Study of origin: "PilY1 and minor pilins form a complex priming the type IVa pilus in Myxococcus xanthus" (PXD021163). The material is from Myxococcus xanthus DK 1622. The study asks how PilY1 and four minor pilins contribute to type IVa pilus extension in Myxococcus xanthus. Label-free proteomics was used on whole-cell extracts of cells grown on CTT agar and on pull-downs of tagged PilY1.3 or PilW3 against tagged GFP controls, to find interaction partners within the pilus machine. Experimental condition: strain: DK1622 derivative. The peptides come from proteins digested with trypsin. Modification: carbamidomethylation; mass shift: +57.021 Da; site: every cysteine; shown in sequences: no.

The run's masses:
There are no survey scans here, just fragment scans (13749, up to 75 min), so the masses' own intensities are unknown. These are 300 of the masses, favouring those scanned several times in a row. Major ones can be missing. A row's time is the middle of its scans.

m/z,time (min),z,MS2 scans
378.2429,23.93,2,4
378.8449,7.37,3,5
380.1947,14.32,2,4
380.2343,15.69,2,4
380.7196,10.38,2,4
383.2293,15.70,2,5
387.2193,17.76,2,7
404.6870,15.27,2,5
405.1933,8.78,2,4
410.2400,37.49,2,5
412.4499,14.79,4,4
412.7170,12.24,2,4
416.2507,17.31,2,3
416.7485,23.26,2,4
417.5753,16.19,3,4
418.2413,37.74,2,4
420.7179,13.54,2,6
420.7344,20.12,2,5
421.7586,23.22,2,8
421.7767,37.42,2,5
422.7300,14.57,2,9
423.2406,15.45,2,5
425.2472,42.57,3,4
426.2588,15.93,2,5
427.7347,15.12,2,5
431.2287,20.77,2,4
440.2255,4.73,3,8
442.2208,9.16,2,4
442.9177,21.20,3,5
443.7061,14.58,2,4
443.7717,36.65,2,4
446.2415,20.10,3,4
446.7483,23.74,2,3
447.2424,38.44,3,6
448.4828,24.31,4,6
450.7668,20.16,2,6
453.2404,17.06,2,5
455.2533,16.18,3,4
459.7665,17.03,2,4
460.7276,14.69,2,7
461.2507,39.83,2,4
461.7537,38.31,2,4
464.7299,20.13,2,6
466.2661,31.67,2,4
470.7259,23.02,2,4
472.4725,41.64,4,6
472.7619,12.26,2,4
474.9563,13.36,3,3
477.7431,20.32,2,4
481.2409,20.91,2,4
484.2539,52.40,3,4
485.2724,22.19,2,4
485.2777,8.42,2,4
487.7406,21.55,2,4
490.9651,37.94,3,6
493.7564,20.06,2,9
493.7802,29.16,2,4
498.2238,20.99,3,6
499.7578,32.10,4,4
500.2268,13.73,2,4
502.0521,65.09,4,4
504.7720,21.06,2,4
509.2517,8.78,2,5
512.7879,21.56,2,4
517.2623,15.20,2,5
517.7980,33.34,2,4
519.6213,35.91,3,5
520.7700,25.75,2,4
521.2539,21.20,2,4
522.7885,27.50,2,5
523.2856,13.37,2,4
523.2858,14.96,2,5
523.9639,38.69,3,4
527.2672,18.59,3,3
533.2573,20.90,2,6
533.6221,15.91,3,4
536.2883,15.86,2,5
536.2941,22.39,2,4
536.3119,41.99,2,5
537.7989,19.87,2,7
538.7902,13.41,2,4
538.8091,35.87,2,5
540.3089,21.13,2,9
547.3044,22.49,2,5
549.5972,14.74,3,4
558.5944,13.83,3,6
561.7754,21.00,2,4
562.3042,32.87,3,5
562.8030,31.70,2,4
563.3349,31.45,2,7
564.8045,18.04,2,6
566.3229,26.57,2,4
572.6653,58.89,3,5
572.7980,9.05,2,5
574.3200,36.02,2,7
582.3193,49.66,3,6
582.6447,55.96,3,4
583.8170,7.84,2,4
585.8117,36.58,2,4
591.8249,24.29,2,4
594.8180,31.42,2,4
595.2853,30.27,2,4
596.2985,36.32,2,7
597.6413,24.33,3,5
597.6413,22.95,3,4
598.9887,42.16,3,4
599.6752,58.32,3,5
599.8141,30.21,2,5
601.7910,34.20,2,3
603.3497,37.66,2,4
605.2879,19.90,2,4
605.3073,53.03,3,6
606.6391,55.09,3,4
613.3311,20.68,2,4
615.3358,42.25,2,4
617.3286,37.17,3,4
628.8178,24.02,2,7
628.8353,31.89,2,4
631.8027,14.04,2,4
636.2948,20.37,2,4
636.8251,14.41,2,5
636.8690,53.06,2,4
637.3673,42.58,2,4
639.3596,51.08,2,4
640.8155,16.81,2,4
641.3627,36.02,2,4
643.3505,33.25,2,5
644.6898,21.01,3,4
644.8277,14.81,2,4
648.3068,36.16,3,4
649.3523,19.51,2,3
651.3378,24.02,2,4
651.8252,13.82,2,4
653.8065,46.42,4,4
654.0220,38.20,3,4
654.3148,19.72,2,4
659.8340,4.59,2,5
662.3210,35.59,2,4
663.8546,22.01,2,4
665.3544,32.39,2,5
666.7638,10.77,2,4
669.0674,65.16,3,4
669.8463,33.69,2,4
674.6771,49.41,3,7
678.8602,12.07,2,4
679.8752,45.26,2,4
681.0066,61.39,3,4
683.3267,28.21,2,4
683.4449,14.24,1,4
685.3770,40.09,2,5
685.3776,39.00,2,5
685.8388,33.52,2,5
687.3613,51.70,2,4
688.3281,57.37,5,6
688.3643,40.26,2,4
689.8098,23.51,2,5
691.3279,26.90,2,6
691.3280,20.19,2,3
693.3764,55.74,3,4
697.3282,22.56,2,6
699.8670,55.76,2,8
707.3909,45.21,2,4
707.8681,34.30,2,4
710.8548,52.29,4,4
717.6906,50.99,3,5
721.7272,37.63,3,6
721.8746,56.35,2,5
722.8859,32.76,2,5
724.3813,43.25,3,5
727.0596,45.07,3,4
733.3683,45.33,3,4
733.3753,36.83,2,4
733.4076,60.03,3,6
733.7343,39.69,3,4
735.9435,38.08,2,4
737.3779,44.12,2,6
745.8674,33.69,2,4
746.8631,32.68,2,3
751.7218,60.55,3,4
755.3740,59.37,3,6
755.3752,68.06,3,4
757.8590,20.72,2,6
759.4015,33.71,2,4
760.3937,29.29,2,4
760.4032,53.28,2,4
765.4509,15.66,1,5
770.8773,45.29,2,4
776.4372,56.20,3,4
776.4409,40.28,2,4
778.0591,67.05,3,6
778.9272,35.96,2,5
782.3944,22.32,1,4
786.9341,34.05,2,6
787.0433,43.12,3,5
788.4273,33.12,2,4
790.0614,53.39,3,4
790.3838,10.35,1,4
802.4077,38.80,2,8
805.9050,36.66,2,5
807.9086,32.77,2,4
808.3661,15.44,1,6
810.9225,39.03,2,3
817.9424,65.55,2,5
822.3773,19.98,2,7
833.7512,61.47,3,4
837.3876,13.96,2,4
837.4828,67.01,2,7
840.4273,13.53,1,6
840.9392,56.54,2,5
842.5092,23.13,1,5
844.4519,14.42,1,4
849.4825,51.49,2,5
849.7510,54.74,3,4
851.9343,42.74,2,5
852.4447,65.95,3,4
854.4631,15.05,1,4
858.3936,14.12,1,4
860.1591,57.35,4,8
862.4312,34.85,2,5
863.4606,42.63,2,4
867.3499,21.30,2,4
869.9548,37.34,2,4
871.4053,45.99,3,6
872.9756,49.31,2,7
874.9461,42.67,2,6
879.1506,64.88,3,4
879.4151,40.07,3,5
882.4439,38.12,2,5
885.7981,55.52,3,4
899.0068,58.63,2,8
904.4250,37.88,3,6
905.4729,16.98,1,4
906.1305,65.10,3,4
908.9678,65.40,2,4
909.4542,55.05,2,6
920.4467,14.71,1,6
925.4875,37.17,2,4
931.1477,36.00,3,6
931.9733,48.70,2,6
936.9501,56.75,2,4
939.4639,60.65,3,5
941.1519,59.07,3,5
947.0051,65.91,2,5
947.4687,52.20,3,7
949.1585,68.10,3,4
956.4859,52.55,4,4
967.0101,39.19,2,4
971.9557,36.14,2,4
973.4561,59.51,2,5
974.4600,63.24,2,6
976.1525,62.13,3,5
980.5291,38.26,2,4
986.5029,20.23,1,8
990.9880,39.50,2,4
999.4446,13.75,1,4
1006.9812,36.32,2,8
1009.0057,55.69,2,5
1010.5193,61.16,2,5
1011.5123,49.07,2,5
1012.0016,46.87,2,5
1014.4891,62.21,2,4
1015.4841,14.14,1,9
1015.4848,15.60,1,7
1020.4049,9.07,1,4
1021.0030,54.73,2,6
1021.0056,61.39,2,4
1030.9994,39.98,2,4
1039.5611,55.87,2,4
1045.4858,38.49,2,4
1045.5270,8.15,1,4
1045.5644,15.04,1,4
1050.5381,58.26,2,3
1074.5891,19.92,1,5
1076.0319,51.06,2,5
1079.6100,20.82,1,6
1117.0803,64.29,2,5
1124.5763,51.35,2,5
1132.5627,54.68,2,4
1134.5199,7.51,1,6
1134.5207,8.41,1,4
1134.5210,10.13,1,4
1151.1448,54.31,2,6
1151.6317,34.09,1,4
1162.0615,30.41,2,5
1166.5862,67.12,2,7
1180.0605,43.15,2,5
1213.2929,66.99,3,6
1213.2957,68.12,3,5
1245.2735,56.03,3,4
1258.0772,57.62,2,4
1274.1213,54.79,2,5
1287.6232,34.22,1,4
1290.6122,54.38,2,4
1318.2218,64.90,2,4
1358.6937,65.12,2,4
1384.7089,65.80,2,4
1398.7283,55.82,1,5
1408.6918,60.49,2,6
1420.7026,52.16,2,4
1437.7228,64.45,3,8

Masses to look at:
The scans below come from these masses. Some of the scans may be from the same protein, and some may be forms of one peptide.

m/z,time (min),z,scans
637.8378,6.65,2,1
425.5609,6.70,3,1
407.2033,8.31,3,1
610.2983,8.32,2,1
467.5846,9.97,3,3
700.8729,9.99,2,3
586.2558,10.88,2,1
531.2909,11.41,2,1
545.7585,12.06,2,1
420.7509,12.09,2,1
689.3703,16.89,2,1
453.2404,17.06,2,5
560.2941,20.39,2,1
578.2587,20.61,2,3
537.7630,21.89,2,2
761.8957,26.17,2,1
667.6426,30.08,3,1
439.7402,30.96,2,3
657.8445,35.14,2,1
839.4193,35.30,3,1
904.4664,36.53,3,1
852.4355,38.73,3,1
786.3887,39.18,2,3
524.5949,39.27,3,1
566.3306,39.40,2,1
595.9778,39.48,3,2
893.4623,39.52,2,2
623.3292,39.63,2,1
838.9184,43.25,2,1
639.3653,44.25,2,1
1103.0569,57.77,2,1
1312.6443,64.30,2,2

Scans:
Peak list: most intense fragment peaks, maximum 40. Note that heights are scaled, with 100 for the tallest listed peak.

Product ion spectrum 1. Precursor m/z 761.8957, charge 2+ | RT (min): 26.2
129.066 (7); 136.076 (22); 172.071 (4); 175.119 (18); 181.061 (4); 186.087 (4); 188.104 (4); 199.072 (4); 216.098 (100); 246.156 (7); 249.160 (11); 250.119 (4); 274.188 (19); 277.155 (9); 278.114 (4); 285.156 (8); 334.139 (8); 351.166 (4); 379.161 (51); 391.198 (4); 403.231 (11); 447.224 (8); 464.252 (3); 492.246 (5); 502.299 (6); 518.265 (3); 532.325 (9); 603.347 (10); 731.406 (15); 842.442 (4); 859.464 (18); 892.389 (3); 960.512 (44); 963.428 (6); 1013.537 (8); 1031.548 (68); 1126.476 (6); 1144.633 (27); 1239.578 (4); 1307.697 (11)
Peak identities: 175.119 is y1 | 274.188 is y2 | 403.231 is y3 | 502.299 is y4 | 603.347 is y5 | 731.406 is y6 | 859.464 is y7 | 960.512 is y8 | 1031.548 is y9 | 1144.633 is y10 | 1307.697 is y11 | 216.098 is b2 | 379.161 is b3 | 492.246 is b4 | 842.442 is y7-NH3 | 1013.537 is y9-H2O | 199.072 is b2-NH3 | 188.104 is a2 | 351.166 is a3 | 464.252 is a4 | 249.160 is internal YL-CO | 250.119 is internal NY-CO | 277.155 is internal YL | 278.114 is internal NY | 391.198 is internal NYL | 136.076 is immonium Y
Leading candidate: TNYLATQQTVEVR
Est. probability: 99%

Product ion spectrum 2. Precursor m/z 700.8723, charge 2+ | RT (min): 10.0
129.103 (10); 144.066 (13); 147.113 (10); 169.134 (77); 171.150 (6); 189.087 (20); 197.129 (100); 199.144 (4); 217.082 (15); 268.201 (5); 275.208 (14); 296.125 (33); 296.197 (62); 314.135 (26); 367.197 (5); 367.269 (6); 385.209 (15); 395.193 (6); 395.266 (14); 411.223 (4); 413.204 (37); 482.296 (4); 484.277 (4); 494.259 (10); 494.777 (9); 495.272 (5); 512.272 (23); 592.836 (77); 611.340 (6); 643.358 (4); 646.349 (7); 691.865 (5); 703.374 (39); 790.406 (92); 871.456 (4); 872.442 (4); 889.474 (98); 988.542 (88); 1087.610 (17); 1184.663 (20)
Peak identities: 147.113 is y1 | 275.208 is y2 | 646.349 is y6 | 703.374 is y7 | 790.406 is y8 | 889.474 is y9 | 988.542 is y10 | 494.777 is y10^2 | 1087.610 is y11 | 1184.663 is y12 | 592.836 is y12^2 | 643.358 is y13^2 | 217.082 is b2 | 314.135 is b3 | 413.204 is b4 | 512.272 is b5 | 611.340 is b6 | 129.103 is y1-H2O | 871.456 is y9-H2O | 872.442 is y9-NH3 | 296.125 is b3-H2O | 395.193 is b4-H2O | 494.259 is b5-H2O | 189.087 is a2 | 385.209 is a4 | 484.277 is a5 | 691.865 is prec-H2O^2 | 169.134 is internal PV-CO | 171.150 is internal VV-CO | 197.129 is internal PV | 199.144 is internal VV | 296.197 is internal PVV | 395.266 is internal PVVV | 482.296 is internal PVVVS
Leading candidate: DTPVVVSGGANEKK
Est. probability: 99%

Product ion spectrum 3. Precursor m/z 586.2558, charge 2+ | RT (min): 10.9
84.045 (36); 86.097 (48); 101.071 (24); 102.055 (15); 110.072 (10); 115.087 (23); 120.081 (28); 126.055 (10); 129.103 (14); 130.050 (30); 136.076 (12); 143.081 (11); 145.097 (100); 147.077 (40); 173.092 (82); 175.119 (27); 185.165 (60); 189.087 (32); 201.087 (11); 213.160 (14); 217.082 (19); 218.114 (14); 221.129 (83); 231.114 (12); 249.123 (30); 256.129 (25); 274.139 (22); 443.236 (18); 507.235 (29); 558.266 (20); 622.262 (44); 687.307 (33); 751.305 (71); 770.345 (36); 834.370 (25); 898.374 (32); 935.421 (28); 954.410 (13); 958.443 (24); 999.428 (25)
Peak identities: 175.119 is y1 | 507.235 is y4 | 622.262 is y5 | 751.305 is y6 | 898.374 is y7 | 999.428 is y8 | 173.092 is b2 | 274.139 is b3 | 443.236 is y4-CH4SO | 558.266 is y5-CH4SO | 687.307 is y6-CH4SO | 834.370 is y7-CH4SO | 935.421 is y8-CH4SO | 256.129 is b3-H2O | 145.097 is a2 | 84.045 is immonium E-H2O | 102.055 is immonium E | 120.081 is immonium F
Leading candidate: TATFEDAM(+15.99)NR
Est. probability: 99%

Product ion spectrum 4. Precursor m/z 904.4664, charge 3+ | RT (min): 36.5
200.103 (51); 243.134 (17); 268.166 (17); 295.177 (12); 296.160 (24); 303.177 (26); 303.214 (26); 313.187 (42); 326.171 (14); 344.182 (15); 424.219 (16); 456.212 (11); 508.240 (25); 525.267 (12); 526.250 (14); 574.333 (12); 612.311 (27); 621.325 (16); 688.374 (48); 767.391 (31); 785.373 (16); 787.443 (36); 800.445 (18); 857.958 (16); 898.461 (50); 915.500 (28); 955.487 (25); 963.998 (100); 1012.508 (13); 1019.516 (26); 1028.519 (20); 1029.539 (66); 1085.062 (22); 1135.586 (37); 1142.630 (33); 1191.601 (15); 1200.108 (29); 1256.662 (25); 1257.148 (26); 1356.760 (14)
Peak identities: 303.214 is y2 | 574.333 is y5 | 688.374 is y6 | 787.443 is y7 | 915.500 is y8 | 1029.539 is y9 | 1142.630 is y10 | 1356.760 is y12 | 800.445 is y14^2 | 857.958 is y15^2 | 963.998 is y17^2 | 1028.519 is y18^2 | 1085.062 is y19^2 | 1135.586 is y20^2 | 1200.108 is y21^2 | 200.103 is b2 | 313.187 is b3 | 1012.508 is b18^2 | 955.487 is y17-NH3^2 | 1019.516 is y18-H2O^2 | 1191.601 is y21-NH3^2 | 295.177 is b3-H2O | 296.160 is b3-NH3 | 424.219 is b4-H2O | 525.267 is b5-H2O | 526.250 is b5-NH3 | 767.391 is b7-H2O | 898.461 is prec-H2O^3 | 243.134 is internal IE | 326.171 is internal IET-H2O | 344.182 is internal IET | 456.212 is internal PDDK
Leading candidate: QAIETLEPDDKDTLLNQVNAAEKR
Est. probability: 99%

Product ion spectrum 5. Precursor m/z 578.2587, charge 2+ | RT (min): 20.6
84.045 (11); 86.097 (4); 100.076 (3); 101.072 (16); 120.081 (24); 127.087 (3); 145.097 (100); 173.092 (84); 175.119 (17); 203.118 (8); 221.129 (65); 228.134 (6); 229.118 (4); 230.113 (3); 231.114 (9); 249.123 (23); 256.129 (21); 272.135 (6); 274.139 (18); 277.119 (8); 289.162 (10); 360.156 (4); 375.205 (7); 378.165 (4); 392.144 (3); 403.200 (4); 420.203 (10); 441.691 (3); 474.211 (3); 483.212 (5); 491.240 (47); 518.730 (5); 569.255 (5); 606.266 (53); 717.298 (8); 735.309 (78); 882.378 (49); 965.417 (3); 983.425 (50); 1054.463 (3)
Compared with scan 3, this peptide measures about 15.99 Da lighter. The peaks in common include scan 3's b2, b3 and y1. Moved by the same mass: scan 3's y4 to 491.240, y5 to 606.266, y6 to 735.309, y7 to 882.378, y8 to 983.425.
Peak identities: 175.119 is y1 | 289.162 is y2 | 420.203 is y3 | 491.240 is y4 | 606.266 is y5 | 735.309 is y6 | 882.378 is y7 | 441.691 is y7^2 | 983.425 is y8 | 1054.463 is y9 | 173.092 is b2 | 274.139 is b3 | 272.135 is y2-NH3 | 474.211 is y4-NH3 | 717.298 is y6-H2O | 965.417 is y8-H2O | 483.212 is y8-H2O^2 | 518.730 is y9-H2O^2 | 256.129 is b3-H2O | 403.200 is b4-H2O | 145.097 is a2 | 569.255 is prec-H2O^2 | 221.129 is internal TF-CO | 231.114 is internal TF-H2O | 249.123 is internal TF | 277.119 is internal FE | 360.156 is internal TFE-H2O | 378.165 is internal TFE | 392.144 is internal FED | 84.045 is immonium E-H2O | 120.081 is immonium F
Leading candidate: TATFEDAMNR
Est. probability: 99%

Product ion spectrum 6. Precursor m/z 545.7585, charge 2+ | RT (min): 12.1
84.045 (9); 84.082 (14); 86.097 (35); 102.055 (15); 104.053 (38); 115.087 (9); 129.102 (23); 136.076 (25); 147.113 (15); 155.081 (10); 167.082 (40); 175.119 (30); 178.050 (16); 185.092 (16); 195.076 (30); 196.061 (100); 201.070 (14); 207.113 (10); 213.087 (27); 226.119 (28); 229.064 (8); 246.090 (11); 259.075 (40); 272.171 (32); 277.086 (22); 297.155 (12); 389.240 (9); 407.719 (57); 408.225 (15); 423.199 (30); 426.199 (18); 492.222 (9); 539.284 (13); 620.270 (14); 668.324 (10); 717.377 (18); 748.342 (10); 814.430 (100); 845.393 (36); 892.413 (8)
Peak identities: 147.113 is y1 | 389.240 is y3 | 717.377 is y7 | 814.430 is y8 | 407.719 is y8^2 | 277.086 is b2 | 129.102 is y1-H2O | 213.087 is b2-CH4SO | 259.075 is b2-H2O | 102.055 is a1 | 226.119 is internal PGA | 297.155 is internal PGAA | 426.199 is internal PGAAE | 539.284 is internal PGAAEL | 84.045 is immonium E-H2O | 84.082 is immonium K-NH3 | 86.097 is immonium L/I | 104.053 is immonium M
Leading candidate: EM(+15.99)PGAAELEK
Est. probability: 90%

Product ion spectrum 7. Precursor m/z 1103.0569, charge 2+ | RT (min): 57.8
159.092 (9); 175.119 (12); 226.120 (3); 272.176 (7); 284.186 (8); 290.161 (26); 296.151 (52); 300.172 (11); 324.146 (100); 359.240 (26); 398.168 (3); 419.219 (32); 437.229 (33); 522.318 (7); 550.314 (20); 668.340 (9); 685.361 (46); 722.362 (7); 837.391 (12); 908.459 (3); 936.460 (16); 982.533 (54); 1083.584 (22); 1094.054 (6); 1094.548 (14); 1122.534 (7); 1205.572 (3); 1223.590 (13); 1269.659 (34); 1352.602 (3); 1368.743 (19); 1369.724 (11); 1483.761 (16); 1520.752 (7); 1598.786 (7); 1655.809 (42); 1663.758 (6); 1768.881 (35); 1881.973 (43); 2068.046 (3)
Peak identities: 175.119 is y1 | 359.240 is y3 | 685.361 is y6 | 982.533 is y9 | 1083.584 is y10 | 1269.659 is y11 | 1368.743 is y12 | 1483.761 is y13 | 1598.786 is y14 | 1655.809 is y15 | 1768.881 is y16 | 1881.973 is y17 | 2068.046 is y18 | 324.146 is b2 | 437.229 is b3 | 550.314 is b4 | 722.362 is b6 | 837.391 is b7 | 936.460 is b8 | 1122.534 is b9 | 1223.590 is b10 | 1520.752 is b13 | 668.340 is y6-NH3 | 419.219 is b3-H2O | 1205.572 is b10-H2O | 296.151 is a2 | 522.318 is a4 | 908.459 is a8 | 1094.054 is prec-H2O^2 | 1094.548 is prec-NH3^2 | 272.176 is internal WL-CO | 300.172 is internal WL | 398.168 is internal PNDA | 159.092 is immonium W
Leading candidate: HWLIGDDVWTPSIPNDALR
Est. probability: 99%

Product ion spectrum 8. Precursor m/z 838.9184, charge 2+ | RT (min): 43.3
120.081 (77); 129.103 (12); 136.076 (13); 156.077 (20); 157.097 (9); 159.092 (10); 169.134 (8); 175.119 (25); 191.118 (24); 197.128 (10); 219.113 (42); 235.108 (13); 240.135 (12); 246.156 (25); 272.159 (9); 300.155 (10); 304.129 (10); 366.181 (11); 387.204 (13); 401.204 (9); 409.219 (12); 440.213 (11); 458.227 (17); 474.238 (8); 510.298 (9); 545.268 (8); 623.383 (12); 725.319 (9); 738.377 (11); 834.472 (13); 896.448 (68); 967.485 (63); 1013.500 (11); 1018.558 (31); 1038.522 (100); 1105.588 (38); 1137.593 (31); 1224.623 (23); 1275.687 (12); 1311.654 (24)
Peak identities: 175.119 is y1 | 246.156 is y2 | 738.377 is y6 | 896.448 is y8 | 967.485 is y9 | 1038.522 is y10 | 1137.593 is y11 | 1224.623 is y12 | 1311.654 is y13 | 219.113 is b2 | 366.181 is b3 | 440.213 is y8-NH3^2 | 191.118 is a2 | 235.108 is internal FS | 300.155 is internal VEA | 401.204 is internal TVEA | 120.081 is immonium F | 136.076 is immonium Y
Leading candidate: FAFSSVAAGTYTVEAR
Est. probability: 99%

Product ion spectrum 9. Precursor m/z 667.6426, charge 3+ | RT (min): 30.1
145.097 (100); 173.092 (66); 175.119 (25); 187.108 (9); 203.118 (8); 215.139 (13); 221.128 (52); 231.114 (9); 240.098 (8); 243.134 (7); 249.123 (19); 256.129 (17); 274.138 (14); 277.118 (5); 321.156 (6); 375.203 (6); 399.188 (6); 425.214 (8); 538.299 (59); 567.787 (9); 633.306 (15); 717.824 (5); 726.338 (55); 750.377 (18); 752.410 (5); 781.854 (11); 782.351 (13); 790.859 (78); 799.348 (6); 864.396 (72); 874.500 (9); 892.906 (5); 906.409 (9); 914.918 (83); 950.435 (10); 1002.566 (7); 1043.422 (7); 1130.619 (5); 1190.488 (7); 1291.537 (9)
Against scan 5, this peptide measures about 845.40 Da heavier. Recurring here: scan 5's b2, b3 and y1. Shifted by that mass, divided by the ion's charge: that scan's y7^2 to 864.396 (y14^2 here).
Peak identities: 175.119 is y1 | 425.214 is y3 | 538.299 is y4 | 750.377 is y6 | 567.787 is y9^2 | 633.306 is y10^2 | 726.338 is y12^2 | 790.859 is y13^2 | 864.396 is y14^2 | 914.918 is y15^2 | 950.435 is y16^2 | 173.092 is b2 | 274.138 is b3 | 321.156 is y2-NH3 | 717.824 is y12-NH3^2 | 781.854 is y13-H2O^2 | 782.351 is y13-NH3^2 | 906.409 is y15-NH3^2 | 256.129 is b3-H2O | 145.097 is a2 | 221.128 is internal TF-CO | 231.114 is internal TF-H2O | 249.123 is internal TF | 277.118 is internal FE
Leading candidate: TATFEDAMNRNPDLSYR
Est. probability: 99%

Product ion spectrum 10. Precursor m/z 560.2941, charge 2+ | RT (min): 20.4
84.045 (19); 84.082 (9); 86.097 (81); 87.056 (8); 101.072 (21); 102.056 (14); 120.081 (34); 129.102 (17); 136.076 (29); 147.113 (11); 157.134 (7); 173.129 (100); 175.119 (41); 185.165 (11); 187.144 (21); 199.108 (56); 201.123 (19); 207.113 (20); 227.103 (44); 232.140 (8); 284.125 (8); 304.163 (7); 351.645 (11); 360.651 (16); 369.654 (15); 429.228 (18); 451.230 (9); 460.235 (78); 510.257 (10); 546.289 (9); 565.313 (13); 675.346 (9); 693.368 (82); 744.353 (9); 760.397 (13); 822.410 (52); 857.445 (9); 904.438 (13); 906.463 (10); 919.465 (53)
Peak identities: 175.119 is y1 | 565.313 is y4 | 693.368 is y6 | 822.410 is y7 | 919.465 is y8 | 460.235 is y8^2 | 201.123 is b2 | 451.230 is y8-H2O^2 | 173.129 is a2 | 199.108 is internal PE-CO | 227.103 is internal PE | 284.125 is internal PEG | 84.045 is immonium E-H2O | 86.097 is immonium L/I | 87.056 is immonium N | 102.056 is immonium E | 136.076 is immonium Y
Leading candidate: TVPEGAYNLR
Est. probability: 99%

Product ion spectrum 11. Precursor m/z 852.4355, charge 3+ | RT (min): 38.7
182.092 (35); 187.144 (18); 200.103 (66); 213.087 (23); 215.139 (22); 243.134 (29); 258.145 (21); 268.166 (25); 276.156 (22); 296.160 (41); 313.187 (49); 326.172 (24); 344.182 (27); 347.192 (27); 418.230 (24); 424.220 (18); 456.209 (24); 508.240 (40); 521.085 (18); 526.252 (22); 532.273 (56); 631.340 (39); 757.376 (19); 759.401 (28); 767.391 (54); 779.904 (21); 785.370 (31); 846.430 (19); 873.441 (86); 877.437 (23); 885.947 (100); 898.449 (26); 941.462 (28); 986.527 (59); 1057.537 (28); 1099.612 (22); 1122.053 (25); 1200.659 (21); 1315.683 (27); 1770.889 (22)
Against scan 4, this peptide measures about 156.09 Da lighter. Recurring here: that scan's b2 and b3. Shifted by that mass: that scan's y5 to 418.230 (y4 here), y6 to 532.273 (y5 here), y7 to 631.340 (y6 here), y8 to 759.401 (y7 here), y9 to 873.441 (y8 here).
Peak identities: 276.156 is y2 | 347.192 is y3 | 418.230 is y4 | 532.273 is y5 | 631.340 is y6 | 759.401 is y7 | 873.441 is y8 | 986.527 is y9 | 1099.612 is y10 | 1200.659 is y11 | 1315.683 is y12 | 779.904 is y14^2 | 1770.889 is y16 | 885.947 is y16^2 | 1057.537 is y19^2 | 1122.053 is y20^2 | 200.103 is b2 | 313.187 is b3 | 258.145 is y2-H2O | 877.437 is y16-NH3^2 | 941.462 is y17-H2O^2 | 182.092 is b2-H2O | 296.160 is b3-NH3 | 424.220 is b4-H2O | 526.252 is b5-NH3 | 767.391 is b7-H2O | 846.430 is prec-H2O^3 | 187.144 is internal TL-CO | 213.087 is internal PD | 215.139 is internal TL | 243.134 is internal IE | 326.172 is internal IET-H2O | 344.182 is internal IET | 456.209 is internal PDDK
Leading candidate: QAIETLEPDDKDTLLNQVNAAEK
Est. probability: 99%

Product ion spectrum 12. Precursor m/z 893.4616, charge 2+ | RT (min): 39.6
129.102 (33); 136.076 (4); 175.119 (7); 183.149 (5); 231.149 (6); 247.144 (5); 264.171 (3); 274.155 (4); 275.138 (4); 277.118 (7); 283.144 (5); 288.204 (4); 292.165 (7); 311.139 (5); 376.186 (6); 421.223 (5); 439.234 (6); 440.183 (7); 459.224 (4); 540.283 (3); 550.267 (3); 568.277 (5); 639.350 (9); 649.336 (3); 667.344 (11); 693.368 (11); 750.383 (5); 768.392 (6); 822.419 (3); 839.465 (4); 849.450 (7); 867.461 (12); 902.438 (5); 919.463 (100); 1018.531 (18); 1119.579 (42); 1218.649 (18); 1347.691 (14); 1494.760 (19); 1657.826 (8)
Against scan 10, the neutral mass is about 666.34 Da heavier. The peaks in common include scan 10's y1, y6, y7 and y8. Shifted by that mass: scan 10's b2 to 867.461 (b7 here).
Peak identities: 175.119 is y1 | 288.204 is y2 | 693.368 is y6 | 822.419 is y7 | 919.463 is y8 | 1018.531 is y9 | 1119.579 is y10 | 1218.649 is y11 | 1347.691 is y12 | 1494.760 is y13 | 1657.826 is y14 | 292.165 is b2 | 439.234 is b3 | 568.277 is b4 | 667.344 is b5 | 768.392 is b6 | 867.461 is b7 | 902.438 is y8-NH3 | 274.155 is b2-H2O | 275.138 is b2-NH3 | 421.223 is b3-H2O | 550.267 is b4-H2O | 649.336 is b5-H2O | 750.383 is b6-H2O | 849.450 is b7-H2O | 264.171 is a2 | 540.283 is a4 | 639.350 is a5 | 839.465 is a7 | 277.118 is internal FE | 283.144 is internal YF-CO | 311.139 is internal YF | 376.186 is internal FEV | 440.183 is internal YFE | 136.076 is immonium Y
Leading candidate: KYFEVTVPEGAYNLR
Est. probability: 99%

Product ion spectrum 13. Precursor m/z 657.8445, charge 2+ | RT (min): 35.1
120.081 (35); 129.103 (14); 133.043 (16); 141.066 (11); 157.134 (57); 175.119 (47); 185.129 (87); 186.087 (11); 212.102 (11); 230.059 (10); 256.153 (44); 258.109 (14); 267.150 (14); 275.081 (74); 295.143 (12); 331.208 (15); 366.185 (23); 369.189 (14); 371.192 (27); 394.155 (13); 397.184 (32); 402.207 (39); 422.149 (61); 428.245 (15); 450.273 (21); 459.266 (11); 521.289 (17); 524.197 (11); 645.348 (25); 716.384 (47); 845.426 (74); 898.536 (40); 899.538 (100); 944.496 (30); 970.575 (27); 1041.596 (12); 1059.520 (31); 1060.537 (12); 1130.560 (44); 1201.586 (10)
Peak identities: 175.119 is y1 | 331.208 is y3 | 459.266 is y4 | 645.348 is y5 | 716.384 is y6 | 845.426 is y7 | 944.496 is y8 | 1059.520 is y9 | 1130.560 is y10 | 1201.586 is y11 | 185.129 is b2 | 371.192 is b4 | 157.134 is a2 | 186.087 is internal QG | 258.109 is internal AAD
Leading candidate: LAADVEAWQGVR
Est. probability: 99%

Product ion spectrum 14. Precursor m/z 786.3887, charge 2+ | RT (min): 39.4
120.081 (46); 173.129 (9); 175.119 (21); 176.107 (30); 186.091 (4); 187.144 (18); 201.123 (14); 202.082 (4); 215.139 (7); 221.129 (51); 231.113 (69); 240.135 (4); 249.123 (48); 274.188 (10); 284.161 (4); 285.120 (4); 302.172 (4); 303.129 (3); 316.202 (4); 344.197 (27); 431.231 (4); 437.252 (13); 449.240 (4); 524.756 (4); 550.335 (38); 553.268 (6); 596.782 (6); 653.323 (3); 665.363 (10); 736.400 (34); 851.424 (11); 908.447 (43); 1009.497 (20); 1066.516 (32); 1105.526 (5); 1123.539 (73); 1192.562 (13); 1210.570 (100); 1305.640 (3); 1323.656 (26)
Peak identities: 175.119 is y1 | 274.188 is y2 | 437.252 is y3 | 550.335 is y4 | 665.363 is y5 | 736.400 is y6 | 851.424 is y7 | 908.447 is y8 | 1009.497 is y9 | 1066.516 is y10 | 1123.539 is y11 | 1210.570 is y12 | 1323.656 is y13 | 249.123 is b2 | 449.240 is b4 | 524.756 is y10-H2O^2 | 1105.526 is y11-H2O | 553.268 is y11-H2O^2 | 1192.562 is y12-H2O | 596.782 is y12-H2O^2 | 1305.640 is y13-H2O | 653.323 is y13-H2O^2 | 231.113 is b2-H2O | 344.197 is b3-H2O | 431.231 is b4-H2O | 221.129 is a2 | 173.129 is internal LS-CO | 187.144 is internal TL-CO | 201.123 is internal LS | 202.082 is internal SGG | 215.139 is internal TL | 284.161 is internal TLS-H2O | 302.172 is internal TLS | 303.129 is internal SGGT | 120.081 is immonium F
Leading candidate: FTLSGGTGDADLYVR
Est. probability: 99%

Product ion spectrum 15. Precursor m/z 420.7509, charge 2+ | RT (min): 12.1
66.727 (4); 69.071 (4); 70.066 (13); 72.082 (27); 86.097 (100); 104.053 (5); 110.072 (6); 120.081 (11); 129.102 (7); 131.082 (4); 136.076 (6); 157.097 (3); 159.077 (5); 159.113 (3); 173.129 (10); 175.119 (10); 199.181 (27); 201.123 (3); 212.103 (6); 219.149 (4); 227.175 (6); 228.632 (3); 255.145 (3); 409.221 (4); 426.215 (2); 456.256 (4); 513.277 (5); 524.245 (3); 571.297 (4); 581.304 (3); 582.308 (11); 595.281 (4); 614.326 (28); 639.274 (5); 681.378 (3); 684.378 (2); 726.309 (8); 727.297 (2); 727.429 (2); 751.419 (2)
Peak identities: 175.119 is y1 | 456.256 is y4 | 228.632 is y4^2 | 513.277 is y5 | 614.326 is y6 | 227.175 is b2 | 255.145 is y2-NH3 | 199.181 is a2 | 131.082 is internal TG-CO | 159.077 is internal TG | 70.066 is immonium P | 86.097 is immonium L/I
Leading candidate: IITGPSPR
Est. probability: 98%

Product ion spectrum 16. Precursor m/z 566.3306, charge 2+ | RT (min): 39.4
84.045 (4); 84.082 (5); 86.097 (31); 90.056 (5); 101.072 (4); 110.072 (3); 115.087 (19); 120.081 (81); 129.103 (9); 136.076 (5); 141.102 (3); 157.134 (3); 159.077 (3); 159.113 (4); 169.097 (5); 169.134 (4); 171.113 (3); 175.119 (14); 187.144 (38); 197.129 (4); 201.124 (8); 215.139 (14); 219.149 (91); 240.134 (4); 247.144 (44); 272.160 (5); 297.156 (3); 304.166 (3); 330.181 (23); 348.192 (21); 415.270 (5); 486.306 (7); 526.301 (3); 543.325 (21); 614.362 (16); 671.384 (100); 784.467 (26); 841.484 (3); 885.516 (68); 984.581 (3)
Peak identities: 175.119 is y1 | 486.306 is y4 | 543.325 is y5 | 614.362 is y6 | 671.384 is y7 | 784.467 is y8 | 885.516 is y9 | 984.581 is y10 | 247.144 is b2 | 348.192 is b3 | 526.301 is y5-NH3 | 330.181 is b3-H2O | 219.149 is a2 | 171.113 is internal LG | 187.144 is internal TL-CO | 197.129 is internal TL-H2O | 201.124 is internal VT | 215.139 is internal TL | 272.160 is internal TLG | 86.097 is immonium L/I | 120.081 is immonium F
Leading candidate: FVTLGAGPLTR
Est. probability: 99%

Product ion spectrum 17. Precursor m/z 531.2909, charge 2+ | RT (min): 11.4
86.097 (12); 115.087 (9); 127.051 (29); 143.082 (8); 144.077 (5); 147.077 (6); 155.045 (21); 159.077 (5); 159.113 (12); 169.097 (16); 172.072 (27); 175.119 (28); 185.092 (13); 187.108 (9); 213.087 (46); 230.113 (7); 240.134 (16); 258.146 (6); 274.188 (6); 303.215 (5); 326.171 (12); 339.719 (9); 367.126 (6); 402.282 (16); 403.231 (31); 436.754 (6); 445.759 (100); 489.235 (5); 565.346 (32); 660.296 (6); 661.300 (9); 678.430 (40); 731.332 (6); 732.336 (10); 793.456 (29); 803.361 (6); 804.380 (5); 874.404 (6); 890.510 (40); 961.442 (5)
Peak identities: 175.119 is y1 | 303.215 is y2 | 402.282 is y3 | 565.346 is y4 | 678.430 is y5 | 339.719 is y5^2 | 793.456 is y6 | 890.510 is y7 | 445.759 is y7^2 | 172.072 is b2 | 660.296 is b6 | 436.754 is y7-H2O^2 | 155.045 is b2-NH3 | 367.126 is b4-NH3 | 144.077 is a2 | 185.092 is internal PD-CO | 213.087 is internal PD | 326.171 is internal PDL | 489.235 is internal PDLY | 86.097 is immonium L/I
Leading candidate: GNPDLYVKR
Est. probability: 99%

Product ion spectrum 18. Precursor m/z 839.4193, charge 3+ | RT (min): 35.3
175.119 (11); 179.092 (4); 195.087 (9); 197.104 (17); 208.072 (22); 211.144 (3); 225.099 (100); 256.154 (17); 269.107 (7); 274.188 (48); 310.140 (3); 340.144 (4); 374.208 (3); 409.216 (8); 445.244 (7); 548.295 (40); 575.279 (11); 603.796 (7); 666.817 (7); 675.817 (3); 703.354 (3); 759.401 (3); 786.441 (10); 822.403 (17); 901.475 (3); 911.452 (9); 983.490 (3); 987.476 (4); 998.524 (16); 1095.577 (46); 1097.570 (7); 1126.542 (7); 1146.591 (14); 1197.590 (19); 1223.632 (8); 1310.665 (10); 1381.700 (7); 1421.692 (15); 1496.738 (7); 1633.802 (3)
Peak identities: 175.119 is y1 | 274.188 is y2 | 786.441 is y7 | 901.475 is y8 | 998.524 is y9 | 1095.577 is y10 | 548.295 is y10^2 | 1223.632 is y12 | 1310.665 is y13 | 1381.700 is y14 | 1496.738 is y15 | 1633.802 is y16 | 1146.591 is y22^2 | 225.099 is b2 | 603.796 is b11^2 | 675.817 is b13^2 | 1421.692 is b14 | 666.817 is b13-H2O^2 | 197.104 is a2 | 211.144 is internal PL | 310.140 is internal PPD | 374.208 is internal PLY | 445.244 is internal PLYA
Leading candidate: SHPLYAITHDASGAPPDVINADVR
Est. probability: 99%

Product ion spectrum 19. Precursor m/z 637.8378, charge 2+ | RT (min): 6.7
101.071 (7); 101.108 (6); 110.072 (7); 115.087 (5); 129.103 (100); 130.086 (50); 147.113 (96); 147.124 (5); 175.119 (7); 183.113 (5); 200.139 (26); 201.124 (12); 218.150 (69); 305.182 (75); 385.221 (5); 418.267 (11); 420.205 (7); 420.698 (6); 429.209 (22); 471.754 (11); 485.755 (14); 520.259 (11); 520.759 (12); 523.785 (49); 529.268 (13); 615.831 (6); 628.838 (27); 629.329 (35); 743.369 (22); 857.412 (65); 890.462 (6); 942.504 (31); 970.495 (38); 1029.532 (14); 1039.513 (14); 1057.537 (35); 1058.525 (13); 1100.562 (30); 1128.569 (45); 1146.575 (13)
Peak identities: 147.113 is y1 | 218.150 is y2 | 305.182 is y3 | 418.267 is y4 | 890.462 is y8 | 523.785 is y9^2 | 385.221 is b3 | 743.369 is b6 | 857.412 is b7 | 429.209 is b7^2 | 970.495 is b8 | 485.755 is b8^2 | 1057.537 is b9 | 529.268 is b9^2 | 1128.569 is b10 | 129.103 is y1-H2O | 130.086 is y1-NH3 | 200.139 is y2-H2O | 1029.532 is y9-NH3 | 420.205 is b7-H2O^2 | 420.698 is b7-NH3^2 | 1039.513 is b9-H2O | 520.259 is b9-H2O^2 | 520.759 is b9-NH3^2 | 201.124 is a2 | 942.504 is a8 | 628.838 is prec-H2O^2 | 629.329 is prec-NH3^2 | 101.071 is immonium Q | 101.108 is immonium K
Leading candidate: LDRETQNLSAK
Est. probability: 99%

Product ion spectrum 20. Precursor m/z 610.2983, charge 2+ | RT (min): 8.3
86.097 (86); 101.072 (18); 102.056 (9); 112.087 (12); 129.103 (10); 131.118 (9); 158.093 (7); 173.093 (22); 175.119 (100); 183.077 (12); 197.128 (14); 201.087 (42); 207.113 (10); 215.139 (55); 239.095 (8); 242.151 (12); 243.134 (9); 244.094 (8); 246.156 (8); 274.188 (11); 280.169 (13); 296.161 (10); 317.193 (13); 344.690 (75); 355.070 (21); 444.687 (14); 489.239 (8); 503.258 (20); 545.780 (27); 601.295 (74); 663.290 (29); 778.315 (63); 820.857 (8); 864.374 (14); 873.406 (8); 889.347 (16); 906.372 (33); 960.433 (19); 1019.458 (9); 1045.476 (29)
Peak identities: 175.119 is y1 | 344.690 is y5^2 | 489.239 is y8^2 | 545.780 is y9^2 | 243.134 is b2 | 1045.476 is b9 | 158.093 is y1-NH3 | 873.406 is y7-NH3 | 960.433 is y8-NH3 | 102.056 is a1 | 215.139 is a2 | 601.295 is prec-H2O^2 | 86.097 is immonium L/I | 112.087 is immonium R-NH3
Leading candidate: EISSDERLDR
Est. probability: 90%

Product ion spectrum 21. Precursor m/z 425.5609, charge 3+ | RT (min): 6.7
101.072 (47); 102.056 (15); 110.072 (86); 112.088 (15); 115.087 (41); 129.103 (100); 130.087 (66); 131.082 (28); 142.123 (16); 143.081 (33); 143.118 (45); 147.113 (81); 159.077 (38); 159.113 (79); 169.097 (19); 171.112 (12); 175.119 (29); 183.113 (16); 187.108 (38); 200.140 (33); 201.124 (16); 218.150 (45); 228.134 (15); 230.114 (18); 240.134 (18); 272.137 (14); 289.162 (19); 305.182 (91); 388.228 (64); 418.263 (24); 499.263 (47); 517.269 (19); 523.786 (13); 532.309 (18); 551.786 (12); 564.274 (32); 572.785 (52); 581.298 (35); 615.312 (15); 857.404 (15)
Same neutral mass as scan 19, at another charge and at about the same time. The peaks in common include that scan's b7, y1, y2, y3, y4 and y9^2.
Peak identities: 147.113 is y1 | 218.150 is y2 | 305.182 is y3 | 418.263 is y4 | 532.309 is y5 | 523.786 is y9^2 | 581.298 is y10^2 | 615.312 is b5 | 857.404 is b7 | 129.103 is y1-H2O | 130.087 is y1-NH3 | 200.140 is y2-H2O | 572.785 is y10-NH3^2 | 201.124 is a2 | 101.072 is immonium Q | 102.056 is immonium E | 112.088 is immonium R-NH3
Leading candidate: LDRETQNLSAK
Est. probability: 99%

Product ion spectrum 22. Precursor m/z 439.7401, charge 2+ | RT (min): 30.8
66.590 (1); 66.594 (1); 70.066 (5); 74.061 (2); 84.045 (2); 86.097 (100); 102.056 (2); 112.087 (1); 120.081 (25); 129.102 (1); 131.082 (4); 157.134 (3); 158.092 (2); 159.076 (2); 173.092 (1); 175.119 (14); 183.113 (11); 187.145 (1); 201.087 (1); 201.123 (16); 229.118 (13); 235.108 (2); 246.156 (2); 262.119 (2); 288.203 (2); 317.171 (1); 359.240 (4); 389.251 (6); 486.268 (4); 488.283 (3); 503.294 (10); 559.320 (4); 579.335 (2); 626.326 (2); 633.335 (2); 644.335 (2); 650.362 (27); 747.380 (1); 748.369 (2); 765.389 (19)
Peak identities: 175.119 is y1 | 288.203 is y2 | 389.251 is y3 | 503.294 is y4 | 650.362 is y5 | 765.389 is y6 | 229.118 is b2 | 158.092 is y1-NH3 | 486.268 is y4-NH3 | 633.335 is y5-NH3 | 317.171 is y5-NH3^2 | 747.380 is y6-H2O | 748.369 is y6-NH3 | 201.123 is a2 | 262.119 is internal FN | 74.061 is immonium T | 86.097 is immonium L/I | 112.087 is immonium R-NH3 | 120.081 is immonium F
Leading candidate: LDFNTLR
Est. probability: 99%
Probable second peptide in the scan: SADRLTLAELAR, 3+, precursor 439.25. Ions: 159.076 is b2 | 246.156 is y2 | 359.240 is y3 | 488.283 is y4 | 559.320 is y5 | 644.335 is b6

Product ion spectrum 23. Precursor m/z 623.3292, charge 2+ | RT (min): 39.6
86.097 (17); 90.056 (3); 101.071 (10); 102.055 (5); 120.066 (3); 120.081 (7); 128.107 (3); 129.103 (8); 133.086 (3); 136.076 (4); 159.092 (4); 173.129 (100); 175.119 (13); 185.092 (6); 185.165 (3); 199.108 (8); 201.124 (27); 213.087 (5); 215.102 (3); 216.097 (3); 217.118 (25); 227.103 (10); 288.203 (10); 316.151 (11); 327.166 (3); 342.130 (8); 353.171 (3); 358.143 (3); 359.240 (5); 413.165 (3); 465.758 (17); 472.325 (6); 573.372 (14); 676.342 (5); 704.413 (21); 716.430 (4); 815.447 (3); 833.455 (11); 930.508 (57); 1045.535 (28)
Peak identities: 175.119 is y1 | 288.203 is y2 | 359.240 is y3 | 472.325 is y4 | 573.372 is y5 | 704.413 is y6 | 833.455 is y7 | 930.508 is y8 | 465.758 is y8^2 | 1045.535 is y9 | 201.124 is b2 | 316.151 is b3 | 815.447 is y7-H2O | 173.129 is a2 | 185.092 is internal DP-CO | 199.108 is internal PE-CO | 213.087 is internal DP | 215.102 is internal VD | 227.103 is internal PE | 342.130 is internal DPE | 358.143 is internal PEM | 86.097 is immonium L/I | 102.055 is immonium E
Leading candidate: TVDPEMTLALR
Est. probability: 99%

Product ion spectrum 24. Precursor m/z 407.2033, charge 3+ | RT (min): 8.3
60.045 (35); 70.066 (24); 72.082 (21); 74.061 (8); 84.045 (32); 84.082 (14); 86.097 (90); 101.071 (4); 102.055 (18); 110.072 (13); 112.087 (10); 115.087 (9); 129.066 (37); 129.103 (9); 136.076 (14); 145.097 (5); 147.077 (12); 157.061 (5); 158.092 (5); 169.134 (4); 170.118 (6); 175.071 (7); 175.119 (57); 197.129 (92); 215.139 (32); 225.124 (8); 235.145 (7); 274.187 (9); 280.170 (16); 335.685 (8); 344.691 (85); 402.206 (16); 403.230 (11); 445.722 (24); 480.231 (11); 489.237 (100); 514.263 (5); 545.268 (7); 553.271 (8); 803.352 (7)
The same neutral mass as scan 20, at another charge and at about the same time. Recurring here: scan 20's y1, y5^2 and y8^2.
Peak identities: 175.119 is y1 | 403.230 is y3 | 280.170 is y4^2 | 344.691 is y5^2 | 402.206 is y6^2 | 445.722 is y7^2 | 489.237 is y8^2 | 158.092 is y1-NH3 | 335.685 is y5-H2O^2 | 480.231 is y8-H2O^2 | 225.124 is b2-H2O | 102.055 is a1 | 215.139 is a2 | 147.077 is internal SS-CO | 157.061 is internal SS-H2O | 175.071 is internal SS | 514.263 is internal DERL | 60.045 is immonium S | 84.045 is immonium E-H2O | 86.097 is immonium L/I | 112.087 is immonium R-NH3
Leading candidate: EISSDERLDR
Est. probability: 99%

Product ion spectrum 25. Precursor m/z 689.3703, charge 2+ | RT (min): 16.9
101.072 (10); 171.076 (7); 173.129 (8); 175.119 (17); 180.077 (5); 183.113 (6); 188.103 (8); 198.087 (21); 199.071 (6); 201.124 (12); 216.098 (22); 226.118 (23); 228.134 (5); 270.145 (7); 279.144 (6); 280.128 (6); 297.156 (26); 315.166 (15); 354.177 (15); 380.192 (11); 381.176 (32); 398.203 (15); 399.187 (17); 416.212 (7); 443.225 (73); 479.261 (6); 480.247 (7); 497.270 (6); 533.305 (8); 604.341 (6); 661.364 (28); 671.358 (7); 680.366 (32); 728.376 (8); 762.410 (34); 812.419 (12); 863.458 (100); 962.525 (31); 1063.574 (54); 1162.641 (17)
Peak identities: 175.119 is y1 | 533.305 is y5 | 604.341 is y6 | 661.364 is y7 | 762.410 is y8 | 863.458 is y9 | 962.525 is y10 | 1063.574 is y11 | 1162.641 is y12 | 216.098 is b2 | 315.166 is b3 | 416.212 is b4 | 198.087 is b2-H2O | 199.071 is b2-NH3 | 297.156 is b3-H2O | 398.203 is b4-H2O | 399.187 is b4-NH3 | 497.270 is b5-H2O | 101.072 is a1 | 188.103 is a2 | 680.366 is prec-H2O^2 | 173.129 is internal VT-CO | 183.113 is internal VT-H2O | 201.124 is internal VT
Leading candidate: QSVTVTTGATASVR
Est. probability: 99%

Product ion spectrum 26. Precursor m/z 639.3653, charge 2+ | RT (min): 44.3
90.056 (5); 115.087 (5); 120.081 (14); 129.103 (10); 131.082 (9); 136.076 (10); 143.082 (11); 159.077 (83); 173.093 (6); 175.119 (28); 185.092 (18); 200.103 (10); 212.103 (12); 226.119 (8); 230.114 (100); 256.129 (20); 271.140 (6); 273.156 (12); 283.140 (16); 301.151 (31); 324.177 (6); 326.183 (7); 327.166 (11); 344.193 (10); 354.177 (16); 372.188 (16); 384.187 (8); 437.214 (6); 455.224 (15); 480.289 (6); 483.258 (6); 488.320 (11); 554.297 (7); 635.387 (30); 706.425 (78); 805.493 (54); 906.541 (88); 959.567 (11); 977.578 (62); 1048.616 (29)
Peak identities: 175.119 is y1 | 488.320 is y4 | 635.387 is y5 | 706.425 is y6 | 805.493 is y7 | 906.541 is y8 | 977.578 is y9 | 1048.616 is y10 | 159.077 is b2 | 230.114 is b3 | 301.151 is b4 | 372.188 is b5 | 959.567 is y9-H2O | 480.289 is y9-H2O^2 | 212.103 is b3-H2O | 283.140 is b4-H2O | 354.177 is b5-H2O | 455.224 is b6-H2O | 554.297 is b7-H2O | 131.082 is a2 | 273.156 is a4 | 344.193 is a5 | 115.087 is internal AA-CO | 143.082 is internal AA | 173.093 is internal AT | 200.103 is internal GAA | 271.140 is internal GAAA | 120.081 is immonium F
Leading candidate: TGAAATVAFTLVR
Est. probability: 99%

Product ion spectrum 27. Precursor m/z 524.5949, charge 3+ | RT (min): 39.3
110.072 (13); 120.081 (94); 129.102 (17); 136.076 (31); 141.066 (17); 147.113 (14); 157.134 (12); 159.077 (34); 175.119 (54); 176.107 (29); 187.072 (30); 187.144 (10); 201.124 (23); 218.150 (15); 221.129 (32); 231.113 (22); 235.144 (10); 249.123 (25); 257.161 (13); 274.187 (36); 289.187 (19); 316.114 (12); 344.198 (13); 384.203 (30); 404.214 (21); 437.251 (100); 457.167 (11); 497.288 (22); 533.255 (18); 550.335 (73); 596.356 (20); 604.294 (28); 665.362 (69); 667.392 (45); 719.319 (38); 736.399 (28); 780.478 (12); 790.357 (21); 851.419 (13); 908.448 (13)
The same neutral mass as scan 14, at another charge and at about the same time. The peaks in common include that scan's y1, y2, y3, y4, y5, y6, y7 and y8.
Peak identities: 175.119 is y1 | 274.187 is y2 | 437.251 is y3 | 550.335 is y4 | 665.362 is y5 | 736.399 is y6 | 851.419 is y7 | 908.448 is y8 | 249.123 is b2 | 257.161 is y2-NH3 | 231.113 is b2-H2O | 344.198 is b3-H2O | 221.129 is a2 | 141.066 is internal GT-H2O | 159.077 is internal GT | 187.072 is internal DA | 201.124 is internal LS | 120.081 is immonium F | 136.076 is immonium Y
Leading candidate: FTLSGGTGDADLYVR
Est. probability: 99%
Probable second peptide in the scan: FVHLVALADAEDAAK, 3+, precursor 523.95. Ions: 147.113 is y1 | 218.150 is y2 | 289.187 is y3 | 384.203 is b3 | 404.214 is y4 | 497.288 is b4 | 533.255 is y5 | 596.356 is b5 | 604.294 is y6 | 667.392 is b6 | 719.319 is y7 | 780.478 is b7 | 790.357 is y8

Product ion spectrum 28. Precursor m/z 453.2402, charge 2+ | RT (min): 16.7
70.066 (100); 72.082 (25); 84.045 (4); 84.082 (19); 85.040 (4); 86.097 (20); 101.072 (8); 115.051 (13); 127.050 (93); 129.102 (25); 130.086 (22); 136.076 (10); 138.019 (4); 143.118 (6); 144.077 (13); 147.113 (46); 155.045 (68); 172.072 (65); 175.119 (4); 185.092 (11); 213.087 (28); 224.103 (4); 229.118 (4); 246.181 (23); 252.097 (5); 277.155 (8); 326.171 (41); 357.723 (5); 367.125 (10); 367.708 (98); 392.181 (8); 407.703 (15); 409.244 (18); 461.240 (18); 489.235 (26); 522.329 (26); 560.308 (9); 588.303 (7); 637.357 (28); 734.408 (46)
Against scan 17, this peptide measures about 156.10 Da lighter. Shared peaks include that scan's b2. Shifted by that mass: that scan's y2 to 147.113 (y1 here), y3 to 246.181 (y2 here), y4 to 409.244 (y3 here), y5 to 522.329 (y4 here), y6 to 637.357 (y5 here).
Peak identities: 147.113 is y1 | 246.181 is y2 | 409.244 is y3 | 522.329 is y4 | 637.357 is y5 | 734.408 is y6 | 367.708 is y6^2 | 172.072 is b2 | 129.102 is y1-H2O | 130.086 is y1-NH3 | 155.045 is b2-NH3 | 252.097 is b3-NH3 | 367.125 is b4-NH3 | 144.077 is a2 | 185.092 is internal PD-CO | 213.087 is internal PD | 229.118 is internal DL | 277.155 is internal LY | 326.171 is internal PDL | 392.181 is internal DLY | 489.235 is internal PDLY | 588.303 is internal PDLYV | 70.066 is immonium P | 72.082 is immonium V | 84.082 is immonium K-NH3 | 86.097 is immonium L/I | 136.076 is immonium Y
Leading candidate: GNPDLYVK
Est. probability: 99%

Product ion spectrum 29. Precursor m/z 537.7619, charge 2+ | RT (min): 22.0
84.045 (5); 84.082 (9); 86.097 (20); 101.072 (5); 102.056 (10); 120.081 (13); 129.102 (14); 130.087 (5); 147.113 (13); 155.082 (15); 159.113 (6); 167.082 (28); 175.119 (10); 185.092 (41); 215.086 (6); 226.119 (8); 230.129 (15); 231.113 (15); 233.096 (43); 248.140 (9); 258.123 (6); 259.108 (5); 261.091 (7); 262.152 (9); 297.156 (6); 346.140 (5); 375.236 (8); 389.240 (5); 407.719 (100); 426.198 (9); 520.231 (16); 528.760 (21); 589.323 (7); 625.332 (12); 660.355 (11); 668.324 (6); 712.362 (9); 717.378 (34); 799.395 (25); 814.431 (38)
Compared with scan 6, this peptide measures about 15.99 Da lighter. The peaks in common include scan 6's y1, y3, y7, y8 and y8^2. Moved by the same mass: that scan's b2 to 261.091.
Peak identities: 147.113 is y1 | 389.240 is y3 | 589.323 is y5 | 660.355 is y6 | 717.378 is y7 | 814.431 is y8 | 407.719 is y8^2 | 261.091 is b2 | 129.102 is y1-H2O | 130.087 is y1-NH3 | 102.056 is a1 | 233.096 is a2 | 528.760 is prec-H2O^2 | 155.082 is internal PG | 226.119 is internal PGA | 297.156 is internal PGAA | 426.198 is internal PGAAE | 84.045 is immonium E-H2O | 84.082 is immonium K-NH3 | 86.097 is immonium L/I
Leading candidate: EMPGAAELEK
Est. probability: 99%
Probable second peptide in the scan: QFSSSYLSR, 2+, precursor 537.76. Ions: 175.119 is y1 | 262.152 is y2 | 375.236 is y3 | 625.332 is y5 | 712.362 is y6 | 799.395 is y7

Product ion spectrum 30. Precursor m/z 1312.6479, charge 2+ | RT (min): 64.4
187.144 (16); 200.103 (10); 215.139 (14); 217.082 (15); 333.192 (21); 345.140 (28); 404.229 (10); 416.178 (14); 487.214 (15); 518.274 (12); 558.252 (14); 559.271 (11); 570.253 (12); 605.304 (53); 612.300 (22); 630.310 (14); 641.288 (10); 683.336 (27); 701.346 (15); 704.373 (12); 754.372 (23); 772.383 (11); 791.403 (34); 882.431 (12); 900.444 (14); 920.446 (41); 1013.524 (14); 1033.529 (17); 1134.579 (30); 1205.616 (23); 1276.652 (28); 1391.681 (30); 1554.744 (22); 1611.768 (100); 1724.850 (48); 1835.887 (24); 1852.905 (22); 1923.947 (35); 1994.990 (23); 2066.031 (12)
Peak identities: 333.192 is y2 | 404.229 is y3 | 518.274 is y4 | 605.304 is y5 | 704.373 is y6 | 791.403 is y7 | 920.446 is y8 | 1033.529 is y9 | 1134.579 is y10 | 1205.616 is y11 | 1276.652 is y12 | 1391.681 is y13 | 1554.744 is y14 | 1611.768 is y15 | 1724.850 is y16 | 1852.905 is y17 | 1923.947 is y18 | 1994.990 is y19 | 2066.031 is y20 | 215.139 is b2 | 559.271 is b5 | 630.310 is b6 | 701.346 is b7 | 772.383 is b8 | 900.444 is b9 | 1013.524 is b10 | 1835.887 is y17-NH3 | 612.300 is b6-H2O | 683.336 is b7-H2O | 754.372 is b8-H2O | 882.431 is b9-H2O | 187.144 is a2 | 200.103 is internal QA | 217.082 is internal SE | 345.140 is internal SEQ | 416.178 is internal SEQA
Leading candidate: TISEQAAAQLGYDAATIESVSNAWK
Est. probability: 99%

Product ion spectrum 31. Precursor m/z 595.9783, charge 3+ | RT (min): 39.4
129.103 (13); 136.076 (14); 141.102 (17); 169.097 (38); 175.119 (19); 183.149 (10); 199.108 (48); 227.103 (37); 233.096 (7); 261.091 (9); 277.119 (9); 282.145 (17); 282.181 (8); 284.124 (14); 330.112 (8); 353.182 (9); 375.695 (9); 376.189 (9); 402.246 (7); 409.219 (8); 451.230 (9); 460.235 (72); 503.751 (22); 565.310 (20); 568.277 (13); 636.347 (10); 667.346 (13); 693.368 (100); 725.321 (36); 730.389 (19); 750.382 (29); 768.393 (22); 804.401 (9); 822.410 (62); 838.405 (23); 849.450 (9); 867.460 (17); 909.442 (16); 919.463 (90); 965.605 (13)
Same neutral mass as scan 12, in a different charge state and at about the same time. The peaks in common include that scan's b4, b5, b6, b7, y1, y6, y7 and y8.
Peak identities: 175.119 is y1 | 402.246 is y3 | 565.310 is y4 | 636.347 is y5 | 693.368 is y6 | 822.410 is y7 | 919.463 is y8 | 460.235 is y8^2 | 568.277 is b4 | 667.346 is b5 | 768.393 is b6 | 867.460 is b7 | 804.401 is y7-H2O | 451.230 is y8-H2O^2 | 750.382 is b6-H2O | 375.695 is b6-H2O^2 | 376.189 is b6-NH3^2 | 849.450 is b7-H2O | 199.108 is internal PE-CO | 227.103 is internal PE | 277.119 is internal FE | 284.124 is internal PEG | 136.076 is immonium Y
Leading candidate: KYFEVTVPEGAYNLR
Est. probability: 99%

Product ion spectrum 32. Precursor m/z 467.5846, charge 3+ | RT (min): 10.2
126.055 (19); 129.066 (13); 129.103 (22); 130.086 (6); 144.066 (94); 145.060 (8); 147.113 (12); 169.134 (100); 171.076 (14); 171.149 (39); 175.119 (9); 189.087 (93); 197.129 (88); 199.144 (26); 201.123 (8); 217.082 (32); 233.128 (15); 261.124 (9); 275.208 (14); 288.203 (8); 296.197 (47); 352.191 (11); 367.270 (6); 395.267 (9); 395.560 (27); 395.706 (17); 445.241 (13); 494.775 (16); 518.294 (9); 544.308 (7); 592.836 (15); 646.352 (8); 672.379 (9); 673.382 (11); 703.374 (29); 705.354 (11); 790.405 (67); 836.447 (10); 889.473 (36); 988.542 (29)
The same neutral mass as scan 2, in a different charge state and at about the same time. Shared peaks include scan 2's y2, y6, y7, y8, y9, y10, y10^2 and y12^2.
Peak identities: 147.113 is y1 | 275.208 is y2 | 518.294 is y4 | 646.352 is y6 | 703.374 is y7 | 352.191 is y7^2 | 790.405 is y8 | 395.706 is y8^2 | 889.473 is y9 | 445.241 is y9^2 | 988.542 is y10 | 494.775 is y10^2 | 544.308 is y11^2 | 592.836 is y12^2 | 395.560 is y12^3 | 217.082 is b2 | 129.103 is y1-H2O | 130.086 is y1-NH3 | 189.087 is a2 | 129.066 is internal GA | 145.060 is internal SG | 169.134 is internal PV-CO | 171.149 is internal VV-CO | 197.129 is internal PV | 199.144 is internal VV | 296.197 is internal PVV | 395.267 is internal PVVV
Leading candidate: DTPVVVSGGANEKK
Est. probability: 99%

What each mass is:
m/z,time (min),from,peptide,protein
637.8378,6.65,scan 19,LDRETQNLSAK,Uncharacterized protein (Q1D5W5)
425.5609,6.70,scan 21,LDRETQNLSAK,Uncharacterized protein (Q1D5W5)
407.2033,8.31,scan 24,EISSDERLDR,Uncharacterized protein (Q1D5W5)
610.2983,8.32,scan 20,EISSDERLDR,Uncharacterized protein (Q1D5W5)
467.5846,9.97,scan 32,DTPVVVSGGANEKK,fibA
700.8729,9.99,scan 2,DTPVVVSGGANEKK,fibA
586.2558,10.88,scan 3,TATFEDAM(+15.99)NR,Uncharacterized protein (Q1D5W5)
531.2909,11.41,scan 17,GNPDLYVKR,fibA
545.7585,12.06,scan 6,EM(+15.99)PGAAELEK,Uncharacterized protein (Q1D5W5)
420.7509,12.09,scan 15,IITGPSPR,NADH:ubiquinone reductase (non-electrogenic) (Q1DCC4)
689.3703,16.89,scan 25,QSVTVTTGATASVR,Lipoprotein (Q1DAE0)
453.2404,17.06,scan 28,GNPDLYVK,fibA
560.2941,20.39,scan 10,TVPEGAYNLR,fibA
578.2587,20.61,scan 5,TATFEDAMNR,Uncharacterized protein (Q1D5W5)
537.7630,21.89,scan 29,EMPGAAELEK,Uncharacterized protein (Q1D5W5)
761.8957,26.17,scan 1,TNYLATQQTVEVR,Lipoprotein (Q1DAE0)
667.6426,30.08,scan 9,TATFEDAMNRNPDLSYR,Uncharacterized protein (Q1D5W5)
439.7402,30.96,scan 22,LDFNTLR,Uncharacterized protein (Q1D5W5)
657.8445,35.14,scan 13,LAADVEAWQGVR,Lipoprotein (Q1DEX0)
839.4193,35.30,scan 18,SHPLYAITHDASGAPPDVINADVR,Lipoprotein (Q1DEX0)
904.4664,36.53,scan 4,QAIETLEPDDKDTLLNQVNAAEKR,Uncharacterized protein (Q1D5W5)
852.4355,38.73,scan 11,QAIETLEPDDKDTLLNQVNAAEK,Uncharacterized protein (Q1D5W5)
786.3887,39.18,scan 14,FTLSGGTGDADLYVR,fibA
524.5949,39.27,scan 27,FTLSGGTGDADLYVR,fibA
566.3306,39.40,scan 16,FVTLGAGPLTR,Lipoprotein (Q1DEX0)
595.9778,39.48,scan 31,KYFEVTVPEGAYNLR,fibA
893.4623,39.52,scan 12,KYFEVTVPEGAYNLR,fibA
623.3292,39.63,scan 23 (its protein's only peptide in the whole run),TVDPEMTLALR,ccmC (rests on one peptide)
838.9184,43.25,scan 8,FAFSSVAAGTYTVEAR,Lipoprotein (Q1DAE0)
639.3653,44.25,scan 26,TGAAATVAFTLVR,Lipoprotein (Q1DAE0)
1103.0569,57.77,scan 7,HWLIGDDVWTPSIPNDALR,fibA
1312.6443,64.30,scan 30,TISEQAAAQLGYDAATIESVSNAWK,fibA

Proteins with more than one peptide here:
- Scans 1, 8, 25 and 26: 4 peptides of Lipoprotein (MXAN_2160, Q1DAE0). These scans cover residues 150-163, 224-236, 399-411 and 450-465 of its 988 residues.
- Scans 2, 7, 10, 12, 14, 17, 27, 28, 30, 31 and 32: 8 peptides of Matrix-associated zinc metalloprotease FibA (fibA, Q1CZD2). These scans cover residues 389-407, 490-514, 533-575 and 678-686 of its 744 residues.
- Scans 3, 4, 5, 6, 9, 11, 19, 20, 21, 22, 24 and 29: 8 peptides of Uncharacterized protein (MXAN_3776, Q1D5W5). These scans cover residues 30-57, 95-111 and 162-192 of its 215 residues.
- Scans 13, 16 and 18: 3 peptides of Lipoprotein (MXAN_0534, Q1DEX0). These scans cover residues 188-211, 238-248 and 379-390 of its 507 residues.